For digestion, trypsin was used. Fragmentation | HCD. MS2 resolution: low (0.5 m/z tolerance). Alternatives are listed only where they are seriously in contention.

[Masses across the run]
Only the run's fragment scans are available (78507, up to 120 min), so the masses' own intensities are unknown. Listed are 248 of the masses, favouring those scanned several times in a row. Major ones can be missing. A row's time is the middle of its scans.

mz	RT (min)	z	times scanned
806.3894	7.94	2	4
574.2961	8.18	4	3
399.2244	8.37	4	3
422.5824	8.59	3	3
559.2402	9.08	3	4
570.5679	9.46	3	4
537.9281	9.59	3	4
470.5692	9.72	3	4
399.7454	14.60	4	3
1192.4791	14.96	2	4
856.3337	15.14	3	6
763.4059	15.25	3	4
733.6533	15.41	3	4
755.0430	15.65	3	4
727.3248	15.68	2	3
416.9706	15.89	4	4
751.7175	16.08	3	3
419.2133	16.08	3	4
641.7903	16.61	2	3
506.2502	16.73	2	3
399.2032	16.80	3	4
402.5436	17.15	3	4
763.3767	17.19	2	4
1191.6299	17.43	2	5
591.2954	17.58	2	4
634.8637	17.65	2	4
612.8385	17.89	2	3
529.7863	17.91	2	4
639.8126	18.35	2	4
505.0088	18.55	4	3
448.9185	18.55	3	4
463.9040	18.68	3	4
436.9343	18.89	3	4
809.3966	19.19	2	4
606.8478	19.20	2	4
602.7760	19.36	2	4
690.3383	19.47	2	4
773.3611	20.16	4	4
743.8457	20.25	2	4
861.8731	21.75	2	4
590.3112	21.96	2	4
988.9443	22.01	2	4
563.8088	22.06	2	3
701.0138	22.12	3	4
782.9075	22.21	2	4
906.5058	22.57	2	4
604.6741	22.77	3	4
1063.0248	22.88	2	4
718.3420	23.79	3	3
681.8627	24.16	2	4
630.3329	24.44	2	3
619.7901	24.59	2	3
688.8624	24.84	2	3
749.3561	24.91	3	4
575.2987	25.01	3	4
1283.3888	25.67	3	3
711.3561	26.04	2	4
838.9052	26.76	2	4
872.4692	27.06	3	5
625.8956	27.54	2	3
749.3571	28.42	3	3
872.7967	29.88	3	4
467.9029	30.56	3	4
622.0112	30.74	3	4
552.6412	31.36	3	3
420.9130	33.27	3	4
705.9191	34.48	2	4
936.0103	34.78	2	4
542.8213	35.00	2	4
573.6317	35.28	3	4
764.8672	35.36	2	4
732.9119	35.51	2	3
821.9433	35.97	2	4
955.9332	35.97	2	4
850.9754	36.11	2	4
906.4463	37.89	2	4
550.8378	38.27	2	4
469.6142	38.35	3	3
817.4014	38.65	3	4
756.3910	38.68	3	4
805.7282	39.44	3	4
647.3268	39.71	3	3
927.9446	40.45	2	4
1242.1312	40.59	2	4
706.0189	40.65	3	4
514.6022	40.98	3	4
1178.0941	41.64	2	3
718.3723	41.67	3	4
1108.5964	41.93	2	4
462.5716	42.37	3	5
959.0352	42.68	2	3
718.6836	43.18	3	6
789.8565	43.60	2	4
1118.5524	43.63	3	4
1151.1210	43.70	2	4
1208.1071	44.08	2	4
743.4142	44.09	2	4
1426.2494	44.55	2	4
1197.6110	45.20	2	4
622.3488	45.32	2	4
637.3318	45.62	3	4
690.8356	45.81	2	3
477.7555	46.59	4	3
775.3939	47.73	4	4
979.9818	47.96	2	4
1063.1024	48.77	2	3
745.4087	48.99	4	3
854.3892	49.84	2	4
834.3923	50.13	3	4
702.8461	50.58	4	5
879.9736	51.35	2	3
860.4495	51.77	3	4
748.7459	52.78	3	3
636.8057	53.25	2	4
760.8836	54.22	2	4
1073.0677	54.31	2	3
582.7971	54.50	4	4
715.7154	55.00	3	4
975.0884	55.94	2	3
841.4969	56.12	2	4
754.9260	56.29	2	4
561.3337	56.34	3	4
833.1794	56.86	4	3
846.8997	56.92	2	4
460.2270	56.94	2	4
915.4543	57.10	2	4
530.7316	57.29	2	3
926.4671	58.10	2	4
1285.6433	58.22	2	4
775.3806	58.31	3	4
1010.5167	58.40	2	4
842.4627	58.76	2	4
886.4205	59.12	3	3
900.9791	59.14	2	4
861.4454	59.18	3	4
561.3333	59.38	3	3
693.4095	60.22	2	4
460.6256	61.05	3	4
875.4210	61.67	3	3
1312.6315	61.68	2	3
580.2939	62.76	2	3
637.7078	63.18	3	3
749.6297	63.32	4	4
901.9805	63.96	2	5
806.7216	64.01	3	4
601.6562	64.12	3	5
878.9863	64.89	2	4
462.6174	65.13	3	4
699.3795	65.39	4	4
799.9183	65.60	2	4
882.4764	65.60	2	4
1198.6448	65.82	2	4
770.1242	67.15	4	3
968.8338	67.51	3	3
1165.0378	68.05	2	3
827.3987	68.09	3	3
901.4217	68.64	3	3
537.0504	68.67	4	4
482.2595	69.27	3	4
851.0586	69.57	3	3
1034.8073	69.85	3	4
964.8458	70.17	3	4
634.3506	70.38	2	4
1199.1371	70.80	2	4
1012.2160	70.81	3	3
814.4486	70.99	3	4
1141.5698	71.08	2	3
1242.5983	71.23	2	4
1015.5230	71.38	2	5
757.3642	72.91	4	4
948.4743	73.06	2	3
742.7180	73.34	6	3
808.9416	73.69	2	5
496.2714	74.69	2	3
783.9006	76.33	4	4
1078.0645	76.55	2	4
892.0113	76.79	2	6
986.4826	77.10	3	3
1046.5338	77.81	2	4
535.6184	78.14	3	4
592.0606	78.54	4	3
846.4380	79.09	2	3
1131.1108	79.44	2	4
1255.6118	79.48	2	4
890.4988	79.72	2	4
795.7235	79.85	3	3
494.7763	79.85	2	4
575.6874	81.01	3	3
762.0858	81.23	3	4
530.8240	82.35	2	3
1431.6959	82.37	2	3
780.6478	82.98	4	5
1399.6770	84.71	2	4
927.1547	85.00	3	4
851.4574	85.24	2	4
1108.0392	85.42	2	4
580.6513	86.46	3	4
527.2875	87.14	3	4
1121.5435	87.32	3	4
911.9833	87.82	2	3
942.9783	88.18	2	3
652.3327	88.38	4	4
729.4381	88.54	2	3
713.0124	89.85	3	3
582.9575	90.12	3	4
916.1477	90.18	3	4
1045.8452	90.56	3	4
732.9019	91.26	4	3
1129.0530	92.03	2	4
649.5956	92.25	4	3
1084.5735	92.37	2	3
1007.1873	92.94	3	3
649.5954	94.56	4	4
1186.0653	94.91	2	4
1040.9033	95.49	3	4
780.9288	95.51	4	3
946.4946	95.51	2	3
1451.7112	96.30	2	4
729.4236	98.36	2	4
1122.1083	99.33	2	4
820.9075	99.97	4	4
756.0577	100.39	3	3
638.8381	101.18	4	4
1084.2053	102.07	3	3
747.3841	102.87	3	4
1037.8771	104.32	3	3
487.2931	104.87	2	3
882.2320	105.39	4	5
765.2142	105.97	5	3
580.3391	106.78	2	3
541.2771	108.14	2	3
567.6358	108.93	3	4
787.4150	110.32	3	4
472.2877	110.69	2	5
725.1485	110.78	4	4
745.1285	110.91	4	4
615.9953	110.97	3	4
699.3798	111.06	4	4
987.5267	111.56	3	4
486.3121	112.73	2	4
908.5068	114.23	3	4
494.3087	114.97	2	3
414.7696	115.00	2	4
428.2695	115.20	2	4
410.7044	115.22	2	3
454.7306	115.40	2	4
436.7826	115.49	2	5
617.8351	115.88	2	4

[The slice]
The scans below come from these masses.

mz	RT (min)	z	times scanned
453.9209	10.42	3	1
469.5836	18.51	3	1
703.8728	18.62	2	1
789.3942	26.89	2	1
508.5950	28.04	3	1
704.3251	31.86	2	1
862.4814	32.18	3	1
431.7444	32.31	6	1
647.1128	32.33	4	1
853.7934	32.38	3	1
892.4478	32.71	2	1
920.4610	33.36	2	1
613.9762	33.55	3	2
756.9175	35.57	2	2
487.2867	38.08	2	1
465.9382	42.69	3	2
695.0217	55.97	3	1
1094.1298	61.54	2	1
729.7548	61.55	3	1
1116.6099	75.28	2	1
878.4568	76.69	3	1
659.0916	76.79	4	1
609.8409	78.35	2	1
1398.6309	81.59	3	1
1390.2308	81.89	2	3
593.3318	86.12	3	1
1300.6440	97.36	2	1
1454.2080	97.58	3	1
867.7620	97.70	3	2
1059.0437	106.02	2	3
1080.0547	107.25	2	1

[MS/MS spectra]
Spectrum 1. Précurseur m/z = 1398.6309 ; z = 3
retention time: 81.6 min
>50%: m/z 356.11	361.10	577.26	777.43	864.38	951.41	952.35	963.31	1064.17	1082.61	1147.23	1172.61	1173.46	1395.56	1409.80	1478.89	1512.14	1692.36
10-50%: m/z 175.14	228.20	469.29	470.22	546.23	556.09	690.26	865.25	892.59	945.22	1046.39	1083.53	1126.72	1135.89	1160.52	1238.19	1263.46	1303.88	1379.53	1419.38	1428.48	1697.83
Proposed sequence: LNQLSNQVDNLRLADNDSDGSPMDSDGEELSSSISEWR
Conf.: 90%
Competing matches: none
Annotation:
ion	m/z
y1	175.14
b2	228.20
b3	356.11
y2	361.10
b4	469.29
b5	556.09
y4	577.26
y5	690.26
y6	777.43
y7	864.38
y8	951.41
y21++	1135.89
y12	1379.53
b12	1395.56

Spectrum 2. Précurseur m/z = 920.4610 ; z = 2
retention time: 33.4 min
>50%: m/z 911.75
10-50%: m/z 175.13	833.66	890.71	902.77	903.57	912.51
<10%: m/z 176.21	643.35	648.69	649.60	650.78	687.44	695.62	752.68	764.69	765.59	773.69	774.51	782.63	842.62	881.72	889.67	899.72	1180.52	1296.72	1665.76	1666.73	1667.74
Proposed sequence: FEPIRPYEFTGRGDR
Conf.: 90%
Competing matches: none
Annotation:
ion	m/z
y1	175.13
y13-H2O++	773.69
y13++	782.63
b14++	833.66
b7	903.57
parent-H2O++	911.75
y10-NH3	1180.52
b14	1665.76
b14 isotope	1666.73

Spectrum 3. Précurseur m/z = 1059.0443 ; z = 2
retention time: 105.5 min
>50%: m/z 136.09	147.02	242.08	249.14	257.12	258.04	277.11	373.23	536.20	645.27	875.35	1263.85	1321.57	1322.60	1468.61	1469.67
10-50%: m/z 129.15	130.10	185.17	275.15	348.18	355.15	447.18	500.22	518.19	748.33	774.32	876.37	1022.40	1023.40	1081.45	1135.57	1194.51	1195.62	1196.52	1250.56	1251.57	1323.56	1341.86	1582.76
Proposed sequence: YLSTALFADLFTEKELQQ
Conf.: 99%
Competing matches: none
Annotation:
ion	m/z
y2-H2O++ or y1-H2O	129.15
y1	147.02
a2	249.14
y2-H2O	257.12
y2	275.15
b2	277.11
b4-H2O	447.18
b5-H2O	518.19
b5	536.20
y5	645.27
y6	774.32
y7	875.35
y8	1022.40
y9	1135.57
y10	1250.56
y11	1321.57
y12	1468.61
b14-H2O	1582.76

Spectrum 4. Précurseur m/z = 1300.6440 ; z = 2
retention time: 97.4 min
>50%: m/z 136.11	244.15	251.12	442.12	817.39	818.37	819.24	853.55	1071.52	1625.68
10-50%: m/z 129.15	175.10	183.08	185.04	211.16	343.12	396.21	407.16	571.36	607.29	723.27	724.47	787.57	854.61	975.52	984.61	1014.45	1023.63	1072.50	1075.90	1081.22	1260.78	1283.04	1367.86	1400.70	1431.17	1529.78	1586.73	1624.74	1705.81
Proposed sequence: LHNMEELFGEVMVPTEEVVEIR
Conf.: 90%
Competing matches: none
Annotation:
ion	m/z
y1	175.10
b2	251.12
b5-H2O	607.29
b8	1014.45
y9	1071.52
y9 isotope	1072.50
y12	1400.70
y13	1529.78
y14	1586.73

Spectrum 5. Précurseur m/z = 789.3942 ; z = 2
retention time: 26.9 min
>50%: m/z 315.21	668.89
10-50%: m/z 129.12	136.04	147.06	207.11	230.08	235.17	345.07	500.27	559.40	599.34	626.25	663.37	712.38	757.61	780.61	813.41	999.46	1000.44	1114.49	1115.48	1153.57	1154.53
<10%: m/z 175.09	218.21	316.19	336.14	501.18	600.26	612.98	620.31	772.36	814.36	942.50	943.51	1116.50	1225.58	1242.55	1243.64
Proposed sequence: AYTQDGETLVGQPAK
Conf.: 99%
Competing matches: none
Annotation:
ion	m/z
y1-H2O	129.12
immonium Y	136.04
y1	147.06
a2	207.11
y2	218.21
b2	235.17
y3	315.21
b3	336.14
y5	500.27
y5 isotope	501.18
y6	599.34
y6 isotope	600.26
y12-H2O++	612.98
y13-H2O++	663.37
y7	712.38
parent-H2O++	780.61
y8	813.41
y8 isotope	814.36
y9	942.50
y9 isotope	943.51
y10	999.46
y10 isotope	1000.44
y11	1114.49
y11 isotope	1115.48
y12-NH3	1225.58
y12	1242.55
y12 isotope	1243.64

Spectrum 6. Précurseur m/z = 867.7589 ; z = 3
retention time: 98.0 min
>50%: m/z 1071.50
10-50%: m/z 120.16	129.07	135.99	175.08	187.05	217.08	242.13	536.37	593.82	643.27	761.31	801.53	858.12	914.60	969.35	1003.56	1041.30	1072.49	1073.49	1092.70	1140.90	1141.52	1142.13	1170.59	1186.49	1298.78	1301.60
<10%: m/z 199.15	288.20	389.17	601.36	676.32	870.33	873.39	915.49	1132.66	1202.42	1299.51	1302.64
Proposed sequence: LHN(+0.98)MEELFGEVMVPTEEVVEIR
Conf.: 70%
Competing matches: LHNMEELFGEVMVPTEEVVEIR as its M+1 isotope 5%
Annotation, assuming the first:
ion	m/z
immonium F	120.16
y1	175.08
y2	288.20
y9++	536.37
b10++	601.36
y7	873.39
y9	1071.50
y10	1170.59
y11	1301.60
y11 isotope	1302.64

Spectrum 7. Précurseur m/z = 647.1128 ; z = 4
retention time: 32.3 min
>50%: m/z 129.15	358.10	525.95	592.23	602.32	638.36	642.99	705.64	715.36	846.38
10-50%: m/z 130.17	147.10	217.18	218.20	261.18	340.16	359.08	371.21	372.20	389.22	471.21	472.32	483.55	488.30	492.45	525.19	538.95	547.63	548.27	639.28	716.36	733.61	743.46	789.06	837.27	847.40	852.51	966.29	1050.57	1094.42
Proposed sequence: GYHLAQGNPAREIKPTTILHVAAK
Conf.: 99%
Competing matches: none
Annotation:
ion	m/z
y1-H2O	129.15
y1	147.10
y2	218.20
b3-H2O	340.16
b3	358.10
b3 isotope	359.08
y4-NH3	371.21
b4	471.21
y5	525.19
y6	638.36
y6 isotope	639.28
b20+++	733.61
y21+++	743.46
y14++	789.06
y8	852.51
y10	1050.57

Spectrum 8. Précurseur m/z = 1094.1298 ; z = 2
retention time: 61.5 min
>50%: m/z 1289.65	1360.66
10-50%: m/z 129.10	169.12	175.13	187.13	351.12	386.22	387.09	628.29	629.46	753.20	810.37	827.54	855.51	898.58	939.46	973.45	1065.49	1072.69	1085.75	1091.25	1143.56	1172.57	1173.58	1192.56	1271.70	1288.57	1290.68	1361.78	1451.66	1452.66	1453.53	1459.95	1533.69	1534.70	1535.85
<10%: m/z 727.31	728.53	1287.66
Proposed sequence: K(+43.01)TLLTQVAPPGVTAHVVDVAK
Conf.: 40%
Competing matches: none
Annotation:
ion	m/z
y1-H2O	129.10
b3	386.22
b6	728.53
b7-NH3	810.37
b7	827.54
b8	898.58
y9	939.46
y12	1192.56
y13-H2O	1271.70
y13	1289.65
y13 isotope	1290.68
y14	1360.66
y14 isotope	1361.78
y15	1459.95

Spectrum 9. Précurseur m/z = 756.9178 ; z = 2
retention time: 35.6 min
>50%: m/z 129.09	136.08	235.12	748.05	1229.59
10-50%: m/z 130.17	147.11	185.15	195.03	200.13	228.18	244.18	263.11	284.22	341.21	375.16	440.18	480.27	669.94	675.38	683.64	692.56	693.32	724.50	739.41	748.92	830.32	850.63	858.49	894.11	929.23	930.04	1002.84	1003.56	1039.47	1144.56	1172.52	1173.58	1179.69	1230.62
Proposed sequence: YGINNIRELVGHK
Conf.: 99%
Competing matches: none
Annotation:
ion	m/z
y1-H2O	129.09
y1	147.11
y2	284.22
y3	341.21
y4	440.18
b6	675.38
parent-H2O++	748.05
b10	1172.52
b10 isotope	1173.58
y10	1179.69
b11	1229.59
b11 isotope	1230.62

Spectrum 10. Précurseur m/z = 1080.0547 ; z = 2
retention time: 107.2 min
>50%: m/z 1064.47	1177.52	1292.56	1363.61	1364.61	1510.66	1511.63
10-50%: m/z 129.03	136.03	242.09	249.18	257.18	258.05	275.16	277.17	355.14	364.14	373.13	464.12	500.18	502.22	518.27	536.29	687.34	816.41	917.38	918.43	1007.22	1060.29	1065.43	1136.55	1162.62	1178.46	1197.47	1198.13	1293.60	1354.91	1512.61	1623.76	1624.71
Proposed sequence: none found

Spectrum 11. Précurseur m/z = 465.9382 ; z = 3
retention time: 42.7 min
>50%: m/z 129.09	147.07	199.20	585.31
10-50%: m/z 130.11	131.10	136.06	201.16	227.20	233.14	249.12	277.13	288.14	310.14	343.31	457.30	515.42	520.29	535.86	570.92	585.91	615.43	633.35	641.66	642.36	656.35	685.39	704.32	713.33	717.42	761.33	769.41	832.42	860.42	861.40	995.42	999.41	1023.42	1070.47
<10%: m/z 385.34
Proposed sequence: LIVATDRGIFYK
Conf.: 99%
Competing matches: none
Annotation:
ion	m/z
y1-H2O	129.09
immonium Y	136.06
y1	147.07
a2	199.20
b2	227.20
y2	310.14
b7++	385.34
y3	457.30
y9++	535.86
y10++	585.31
y11++	641.66
b7	769.41
y8	999.41
y9	1070.47

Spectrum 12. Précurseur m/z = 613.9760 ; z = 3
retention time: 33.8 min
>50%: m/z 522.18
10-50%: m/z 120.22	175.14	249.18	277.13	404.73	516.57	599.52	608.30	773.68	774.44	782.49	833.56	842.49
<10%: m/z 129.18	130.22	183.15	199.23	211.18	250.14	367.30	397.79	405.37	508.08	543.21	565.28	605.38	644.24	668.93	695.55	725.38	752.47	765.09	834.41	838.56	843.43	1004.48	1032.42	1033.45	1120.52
The same neutral mass as scan 2, in a different charge state and at about the same time. Recurring here: that scan's b14++, y1 and y13++.
Proposed sequence: FEPIRPYEFTGRGDR
Conf.: 90%
Competing matches: none
Annotation:
ion	m/z
immonium F	120.22
y1	175.14
a2	249.18
b2	277.13
y7++	404.73
b8++	516.57
y13+++	522.18
y5-NH3	543.21
y14+++	565.28
y10++	599.52
parent-H2O+++	608.30
y6-NH3	644.24
y13-H2O++	773.68
y13++	782.49
b14++	833.56
b8	1032.42
b8 isotope	1033.45

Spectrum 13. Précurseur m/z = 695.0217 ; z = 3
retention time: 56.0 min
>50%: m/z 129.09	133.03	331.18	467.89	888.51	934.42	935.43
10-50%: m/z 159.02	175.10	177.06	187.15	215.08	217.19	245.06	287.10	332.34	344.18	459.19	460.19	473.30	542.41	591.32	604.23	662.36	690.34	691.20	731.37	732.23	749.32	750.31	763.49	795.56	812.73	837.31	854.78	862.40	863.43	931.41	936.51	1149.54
Proposed sequence: KFTGEVSLTGQ(+0.98)PFVMEPSK
Conf.: 65%
Competing matches: KFTGEVSLTGQPFVMEPSK as its M+1 isotope 30%
Annotation, assuming the first:
ion	m/z
y1-H2O	129.09
y3	331.18
y4	460.19
y8++	467.89
b9-H2O++	473.30
y5	591.32
b6	662.36
y6	690.34
b7-H2O	731.37
b7	749.32
b15++	812.73
y7	837.31
b8	862.40
y8	934.42
b11	1149.54

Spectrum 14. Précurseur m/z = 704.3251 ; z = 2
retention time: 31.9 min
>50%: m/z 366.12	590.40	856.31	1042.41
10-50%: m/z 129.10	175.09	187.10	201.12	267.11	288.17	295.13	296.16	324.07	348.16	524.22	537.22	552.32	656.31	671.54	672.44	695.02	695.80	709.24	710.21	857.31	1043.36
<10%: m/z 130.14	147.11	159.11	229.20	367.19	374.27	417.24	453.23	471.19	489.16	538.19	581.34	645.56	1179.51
Proposed sequence: VEHWFGDYAQR
Conf.: 99%
Competing matches: none
Annotation:
ion	m/z
immonium W	159.11
y1	175.09
a2	201.12
b2	229.20
b3-H2O	348.16
b3	366.12
b3 isotope	367.19
y3	374.27
a4	524.22
y4	537.22
y4 isotope	538.19
b4	552.32
y9-H2O++	581.34
y9++	590.40
y6	709.24
y6 isotope	710.21
y7	856.31
y7 isotope	857.31
y8	1042.41
y8 isotope	1043.36
y9	1179.51

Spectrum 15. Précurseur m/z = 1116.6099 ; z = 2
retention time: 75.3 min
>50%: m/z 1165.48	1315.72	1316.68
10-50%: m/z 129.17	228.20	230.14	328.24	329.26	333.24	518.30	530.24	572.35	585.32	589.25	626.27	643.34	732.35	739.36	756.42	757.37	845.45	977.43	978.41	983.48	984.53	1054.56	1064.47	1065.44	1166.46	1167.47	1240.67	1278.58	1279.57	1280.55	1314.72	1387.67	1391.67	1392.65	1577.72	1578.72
Proposed sequence: KEDLVFIFWAPENAPLKSK
Conf.: 99%
Competing matches: none
Annotation:
ion	m/z
a2	230.14
y5	572.35
b5	585.32
y6-NH3	626.27
y6	643.34
b6	732.35
y7-H2O	739.36
y7	757.37
b7	845.45
y9	983.48
y9 isotope	984.53
y10	1054.56
y11	1240.67
y12	1387.67

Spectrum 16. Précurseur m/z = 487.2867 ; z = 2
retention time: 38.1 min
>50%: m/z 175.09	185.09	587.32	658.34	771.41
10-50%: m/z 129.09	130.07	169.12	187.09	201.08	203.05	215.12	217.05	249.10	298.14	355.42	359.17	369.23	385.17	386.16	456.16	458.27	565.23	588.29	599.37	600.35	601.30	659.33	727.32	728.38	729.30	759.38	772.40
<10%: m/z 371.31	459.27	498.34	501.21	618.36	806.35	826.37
Proposed sequence: TTLAEVIAR
Conf.: 99%
Competing matches: none
Annotation:
ion	m/z
y1 or a2	175.09
b2-H2O	185.09
b2	203.05
b3-H2O	298.14
y3	359.17
b4-H2O	369.23
y4	458.27
y4 isotope	459.27
y5	587.32
y5 isotope	588.29
y6	658.34
y6 isotope	659.33
b7	728.38
y7	771.41
y7 isotope	772.40

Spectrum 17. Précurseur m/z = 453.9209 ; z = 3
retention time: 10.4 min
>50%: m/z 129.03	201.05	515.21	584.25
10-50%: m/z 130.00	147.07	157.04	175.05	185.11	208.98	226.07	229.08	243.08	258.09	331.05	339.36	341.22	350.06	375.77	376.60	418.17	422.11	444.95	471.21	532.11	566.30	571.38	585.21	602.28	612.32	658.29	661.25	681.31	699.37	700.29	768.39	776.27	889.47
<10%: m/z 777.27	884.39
Proposed sequence: DINKLDESGKLK
Conf.: 99%
Competing matches: none
Annotation:
ion	m/z
y1-H2O	129.03
y1	147.07
a2	201.05
b2	229.08
y2-NH3	243.08
y6++	331.05
b6-H2O++	341.22
b6++	350.06
b4	471.21
y10++	566.30
b5	584.25
b5 isotope	585.21
y6	661.25
b6-H2O	681.31
b6	699.37
y7	776.27
y7 isotope	777.27
y8	889.47

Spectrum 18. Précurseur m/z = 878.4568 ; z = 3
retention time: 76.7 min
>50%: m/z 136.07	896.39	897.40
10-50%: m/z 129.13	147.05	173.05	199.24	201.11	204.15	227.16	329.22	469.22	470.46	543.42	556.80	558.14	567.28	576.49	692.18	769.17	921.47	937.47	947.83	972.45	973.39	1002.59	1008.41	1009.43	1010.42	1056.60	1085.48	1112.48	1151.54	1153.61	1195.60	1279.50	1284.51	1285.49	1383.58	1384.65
Proposed sequence: GGRIFSFTALTVVGDGN(+0.98)GRVGFGYGK
Conf.: 80%
Competing matches: none
Annotation:
ion	m/z
y1-H2O	129.13
immonium Y	136.07
y1	147.05
y2	204.15
b9++	469.22
y11++	556.80
b11++	576.49
y14++	692.18
b9	937.47
y20++	1008.41
y11	1112.48
b11	1151.54
y13	1284.51
y13 isotope	1285.49
y14	1383.58
y14 isotope	1384.65

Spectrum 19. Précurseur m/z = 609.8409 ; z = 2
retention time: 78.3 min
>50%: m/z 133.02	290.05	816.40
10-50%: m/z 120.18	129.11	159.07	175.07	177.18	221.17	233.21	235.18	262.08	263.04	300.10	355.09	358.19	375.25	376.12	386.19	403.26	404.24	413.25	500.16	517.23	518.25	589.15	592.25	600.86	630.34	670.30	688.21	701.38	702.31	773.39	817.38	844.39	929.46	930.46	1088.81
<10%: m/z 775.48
Proposed sequence: FRAAQKNIDR
Conf.: 98%
Competing matches: none
Annotation:
ion	m/z
y1	175.07
y2	290.05
b3-NH3	358.19
b3	375.25
y3-NH3	386.19
y3	403.26
y4-NH3	500.16
y4	517.23
parent-H2O++	600.86
y6	773.39
b7	816.40
b7 isotope	817.38
y7	844.39
b8	929.46
b8 isotope	930.46

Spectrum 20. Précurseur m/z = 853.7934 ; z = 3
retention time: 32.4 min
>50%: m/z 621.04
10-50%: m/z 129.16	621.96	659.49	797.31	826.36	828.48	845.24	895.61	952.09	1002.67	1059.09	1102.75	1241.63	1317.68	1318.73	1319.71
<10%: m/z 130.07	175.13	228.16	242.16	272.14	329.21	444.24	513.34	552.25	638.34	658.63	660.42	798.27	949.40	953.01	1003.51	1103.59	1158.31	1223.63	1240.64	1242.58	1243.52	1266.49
Proposed sequence: GGLQSITLTSSVDESQKPNTLKQK
Conf.: 90%
Competing matches: none
Annotation:
ion	m/z
y1-H2O	129.16
b3	228.16
b7++	329.21
b13-H2O++	621.04
y7	828.48
y15++	845.24
y16++	895.61
y17++	952.09
y18++	1002.67
y19++	1059.09
y20++	1102.75
y22++	1223.63
b13-H2O	1241.63
b13-H2O isotope	1242.58

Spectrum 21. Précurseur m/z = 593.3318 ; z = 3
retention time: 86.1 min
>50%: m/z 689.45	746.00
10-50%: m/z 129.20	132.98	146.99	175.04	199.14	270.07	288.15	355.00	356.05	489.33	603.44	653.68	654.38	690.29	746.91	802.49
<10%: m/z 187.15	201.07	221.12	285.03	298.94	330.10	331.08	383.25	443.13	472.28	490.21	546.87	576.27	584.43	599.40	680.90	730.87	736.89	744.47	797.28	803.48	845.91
Proposed sequence: SSLLATLDYLEQLRR
Conf.: 99%
Competing matches: none
Annotation:
ion	m/z
a2	146.99
y1 or b2	175.04
b3-H2O	270.07
b3	288.15
b4-H2O	383.25
b5	472.28
y7++	489.33
y8++	546.87
y9++	603.44
y10++	653.68
y11++	689.45
y12-H2O++	736.89
y12++	746.00
y13++ or b14++	802.49
y14++	845.91

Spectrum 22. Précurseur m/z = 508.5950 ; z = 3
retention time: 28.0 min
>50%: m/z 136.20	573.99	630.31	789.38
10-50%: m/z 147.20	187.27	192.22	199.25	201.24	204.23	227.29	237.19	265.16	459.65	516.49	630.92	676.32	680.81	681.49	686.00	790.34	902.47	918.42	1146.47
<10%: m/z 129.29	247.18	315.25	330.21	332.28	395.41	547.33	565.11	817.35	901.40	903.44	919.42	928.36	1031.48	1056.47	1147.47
Proposed sequence: YTIDLTERAEQGK
Conf.: 99%
Competing matches: none
Annotation:
ion	m/z
y1-H2O	129.29
immonium Y	136.20
y1	147.20
y2-NH3	187.27
y2	204.23
a2	237.19
b2-H2O or b4++	247.18
b2	265.16
y3-NH3	315.25
y3	332.28
y8++	459.65
y9++	516.49
y10-H2O++	565.11
y10++	573.99
y11++	630.31
y12++	680.81
y7	817.35
y8-NH3	901.40
y8	918.42
y8 isotope	919.42
y9	1031.48
y10	1146.47
y10 isotope	1147.47

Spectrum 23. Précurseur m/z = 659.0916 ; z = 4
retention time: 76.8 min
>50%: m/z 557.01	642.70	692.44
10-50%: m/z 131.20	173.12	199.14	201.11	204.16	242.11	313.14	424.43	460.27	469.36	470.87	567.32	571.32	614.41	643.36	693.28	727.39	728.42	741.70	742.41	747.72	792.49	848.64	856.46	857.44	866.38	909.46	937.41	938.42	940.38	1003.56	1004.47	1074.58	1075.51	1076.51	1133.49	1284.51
Proposed sequence: GGRIFSFTALTVVGDGN(+0.98)GRVGFGYGK
Conf.: 98%
Competing matches: none
Annotation:
ion	m/z
y2	204.16
y4	424.43
b9++	469.36
y9++	470.87
y11++	557.01
y5	571.32
y12++	614.41
y13++	642.70
y14++	692.44
y7	727.39
y15++	741.70
y16++	792.49
b8	866.38
a9	909.46
b9	937.41
b9 isotope	938.42
y9	940.38
b20++	1003.56
y13	1284.51

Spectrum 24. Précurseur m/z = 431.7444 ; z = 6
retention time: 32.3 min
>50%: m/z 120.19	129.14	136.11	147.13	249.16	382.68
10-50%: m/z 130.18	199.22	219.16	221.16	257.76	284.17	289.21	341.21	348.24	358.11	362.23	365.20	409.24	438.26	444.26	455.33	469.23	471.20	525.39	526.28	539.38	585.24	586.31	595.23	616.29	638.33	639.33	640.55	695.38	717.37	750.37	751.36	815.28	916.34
Same neutral mass as scan 7, at another charge and at about the same time. Recurring here: scan 7's b3, b4, y1, y5 and y6.
Proposed sequence: GYHLAQGNPAREIKPTTILHVAAK
Conf.: 90%
Competing matches: none
Annotation:
ion	m/z
y1-H2O	129.14
immonium Y	136.11
y1	147.13
b2	221.16
y3	289.21
b3	358.11
b4	471.20
y5	525.39
y6	638.33
b13-H2O++	695.38
y7	751.36

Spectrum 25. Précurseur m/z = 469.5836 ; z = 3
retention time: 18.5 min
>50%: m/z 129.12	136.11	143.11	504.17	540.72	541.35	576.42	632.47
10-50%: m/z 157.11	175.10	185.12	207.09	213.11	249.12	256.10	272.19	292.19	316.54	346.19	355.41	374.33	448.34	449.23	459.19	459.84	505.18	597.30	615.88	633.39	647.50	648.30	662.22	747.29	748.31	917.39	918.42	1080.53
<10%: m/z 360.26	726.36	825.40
Proposed sequence: AALAYGLDKGTGNR
Conf.: 99%
Competing matches: none
Annotation:
ion	m/z
immonium Y	136.11
b2	143.11
y1-H2O	157.11
y1	175.10
b3	256.10
y6++	316.54
y3	346.19
y7++	374.33
y9++	459.19
y5	504.17
y5 isotope	505.18
y10++	540.72
y11++	576.42
y6 or y12++	632.47
y7	747.29
y7 isotope	748.31
y9	917.39
y9 isotope	918.42
y10	1080.53

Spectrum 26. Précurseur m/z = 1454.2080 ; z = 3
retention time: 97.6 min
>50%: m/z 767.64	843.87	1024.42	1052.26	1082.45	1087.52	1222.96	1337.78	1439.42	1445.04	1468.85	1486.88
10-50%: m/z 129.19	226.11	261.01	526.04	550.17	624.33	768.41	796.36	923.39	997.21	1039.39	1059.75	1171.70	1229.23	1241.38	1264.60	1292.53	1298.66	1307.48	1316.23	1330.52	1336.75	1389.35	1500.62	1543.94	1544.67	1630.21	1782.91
Proposed sequence: unknown

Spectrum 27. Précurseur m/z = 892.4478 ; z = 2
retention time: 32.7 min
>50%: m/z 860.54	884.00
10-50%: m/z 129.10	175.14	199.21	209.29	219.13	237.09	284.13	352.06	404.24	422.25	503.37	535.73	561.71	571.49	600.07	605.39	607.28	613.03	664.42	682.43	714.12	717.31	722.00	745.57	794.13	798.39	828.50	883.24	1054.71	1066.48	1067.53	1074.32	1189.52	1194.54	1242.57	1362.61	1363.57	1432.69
Proposed sequence: HVDHLDRLNFDQFK
Conf.: 90%
Competing matches: none
Annotation:
ion	m/z
y1-H2O	129.10
b2-H2O	219.13
b2	237.09
b3	352.06
y3-H2O	404.24
y3	422.25
b6	717.31
y6	798.39
parent-H2O++	883.24
y8	1067.53
b11	1362.61
b11 isotope	1363.57
y11	1432.69

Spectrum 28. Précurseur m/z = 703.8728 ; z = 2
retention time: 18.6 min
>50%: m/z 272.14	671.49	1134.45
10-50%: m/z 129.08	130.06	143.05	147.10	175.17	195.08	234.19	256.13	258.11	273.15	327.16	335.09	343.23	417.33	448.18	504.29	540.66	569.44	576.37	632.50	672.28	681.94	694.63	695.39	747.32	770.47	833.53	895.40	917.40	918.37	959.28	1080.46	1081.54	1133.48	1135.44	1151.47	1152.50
Same neutral mass as scan 25, in a different charge state and at about the same time. The peaks in common include that scan's b3, y1, y5, y7, y9, y10, y10++ and y11++.
Proposed sequence: AALAYGLDKGTGNR
Conf.: 99%
Competing matches: none
Annotation:
ion	m/z
b2	143.05
y1	175.17
b3	256.13
y2-NH3	272.14
b4	327.16
y5	504.29
y10++	540.66
y11++	576.37
y6 or y12++	632.50
parent-H2O++	694.63
y7	747.32
y9	917.40
y9 isotope	918.37
y10	1080.46
y10 isotope	1081.54
y11-H2O	1133.48
y11	1151.47
y11 isotope	1152.50

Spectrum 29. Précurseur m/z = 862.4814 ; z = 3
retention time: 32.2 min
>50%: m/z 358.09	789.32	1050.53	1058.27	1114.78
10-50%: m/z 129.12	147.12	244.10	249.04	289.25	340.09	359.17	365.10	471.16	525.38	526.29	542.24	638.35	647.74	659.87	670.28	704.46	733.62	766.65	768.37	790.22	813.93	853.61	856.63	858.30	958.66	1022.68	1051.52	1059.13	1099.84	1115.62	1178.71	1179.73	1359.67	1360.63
Same neutral mass as scan 7, in a different charge state and at about the same time. Shared peaks include that scan's b3, b4, y1, y5, y6 and y10.
Proposed sequence: GYHLAQGNPAREIKPTTILHVAAK
Conf.: 99%
Competing matches: none
Annotation:
ion	m/z
y1-H2O	129.12
y1	147.12
y3	289.25
b3-H2O	340.09
b3	358.09
b3 isotope	359.17
b4	471.16
y5	525.38
b5	542.24
y6	638.35
b12++	647.74
b6	670.28
b13++	704.46
b20+++ or y7-H2O	733.62
b21+++	766.65
b14++	768.37
y14++ or y22+++	789.32
b23+++	813.93
parent-H2O+++	856.63
b16-H2O++	858.30
y18++	958.66
y19++	1022.68
y10	1050.53
y10 isotope	1051.52
y20++	1058.27
b20++	1099.84
y21++	1114.78
y11	1178.71
y11 isotope	1179.73

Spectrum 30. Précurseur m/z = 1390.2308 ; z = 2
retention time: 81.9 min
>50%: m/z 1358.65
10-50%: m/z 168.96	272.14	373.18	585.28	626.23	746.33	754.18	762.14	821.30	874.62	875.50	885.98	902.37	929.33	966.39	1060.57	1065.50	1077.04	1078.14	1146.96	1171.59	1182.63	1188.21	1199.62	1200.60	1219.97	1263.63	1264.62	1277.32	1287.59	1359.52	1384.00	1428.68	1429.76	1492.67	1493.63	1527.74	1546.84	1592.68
Proposed sequence: LLDFGSLSNLQVTQPTVGM(+15.99)NFKTPR
Conf.: 99%
Competing matches: none
Annotation:
ion	m/z
y2	272.14
y3	373.18
b7	746.33
b9-H2O	929.33
y8	966.39
b10	1060.57
y9	1065.50
b11-NH3	1171.59
y11	1263.63
y11 isotope	1264.62
y23++	1277.32
b12	1287.59
y13	1492.67
y13 isotope	1493.63

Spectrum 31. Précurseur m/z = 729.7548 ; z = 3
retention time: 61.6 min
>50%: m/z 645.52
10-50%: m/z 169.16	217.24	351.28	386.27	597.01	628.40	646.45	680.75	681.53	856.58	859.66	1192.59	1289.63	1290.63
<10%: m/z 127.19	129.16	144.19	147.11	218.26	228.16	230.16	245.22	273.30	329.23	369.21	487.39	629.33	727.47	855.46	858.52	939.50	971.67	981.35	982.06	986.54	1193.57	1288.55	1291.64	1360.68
Proposed sequence: K(+43.01)TLLTQVAPPGVTAHVVDVAK
Conf.: 40%
Competing matches: none
Annotation:
ion	m/z
y1-H2O	129.16
a1	144.19
y1	147.11
a2	245.22
b2	273.30
b3-NH3	369.21
b3	386.27
y15+++	487.39
y12++	597.01
y13++	645.52
y14++	680.75
y9	939.50
y12	1192.59
y12 isotope	1193.57
y13	1289.63
y13 isotope	1290.63
y14	1360.68

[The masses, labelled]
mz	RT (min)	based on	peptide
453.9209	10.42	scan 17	DINKLDESGKLK
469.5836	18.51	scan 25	AALAYGLDKGTGNR
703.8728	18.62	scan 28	AALAYGLDKGTGNR
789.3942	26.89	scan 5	AYTQDGETLVGQPAK
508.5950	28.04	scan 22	YTIDLTERAEQGK
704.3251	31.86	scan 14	VEHWFGDYAQR
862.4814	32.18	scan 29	GYHLAQGNPAREIKPTTILHVAAK
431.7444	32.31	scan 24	GYHLAQGNPAREIKPTTILHVAAK
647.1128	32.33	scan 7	GYHLAQGNPAREIKPTTILHVAAK
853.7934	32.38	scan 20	GGLQSITLTSSVDESQKPNTLKQK
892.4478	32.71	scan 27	HVDHLDRLNFDQFK
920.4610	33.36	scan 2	FEPIRPYEFTGRGDR
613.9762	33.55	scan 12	FEPIRPYEFTGRGDR
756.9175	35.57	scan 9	YGINNIRELVGHK
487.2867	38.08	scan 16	TTLAEVIAR
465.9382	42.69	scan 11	LIVATDRGIFYK
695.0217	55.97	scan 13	KFTGEVSLTGQ(+0.98)PFVMEPSK (uncertain)
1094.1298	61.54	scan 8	K(+43.01)TLLTQVAPPGVTAHVVDVAK (only a guess)
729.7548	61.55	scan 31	K(+43.01)TLLTQVAPPGVTAHVVDVAK (only a guess)
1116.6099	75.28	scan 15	KEDLVFIFWAPENAPLKSK
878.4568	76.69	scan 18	GGRIFSFTALTVVGDGN(+0.98)GRVGFGYGK (uncertain)
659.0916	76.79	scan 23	GGRIFSFTALTVVGDGN(+0.98)GRVGFGYGK
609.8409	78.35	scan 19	FRAAQKNIDR
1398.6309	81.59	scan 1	LNQLSNQVDNLRLADNDSDGSPMDSDGEELSSSISEWR
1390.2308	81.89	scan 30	LLDFGSLSNLQVTQPTVGM(+15.99)NFKTPR
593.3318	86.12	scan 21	SSLLATLDYLEQLRR
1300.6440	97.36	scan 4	LHNMEELFGEVMVPTEEVVEIR
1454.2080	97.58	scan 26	unknown
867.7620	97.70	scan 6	LHN(+0.98)MEELFGEVMVPTEEVVEIR (uncertain)
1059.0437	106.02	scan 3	YLSTALFADLFTEKELQQ
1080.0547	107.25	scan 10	unknown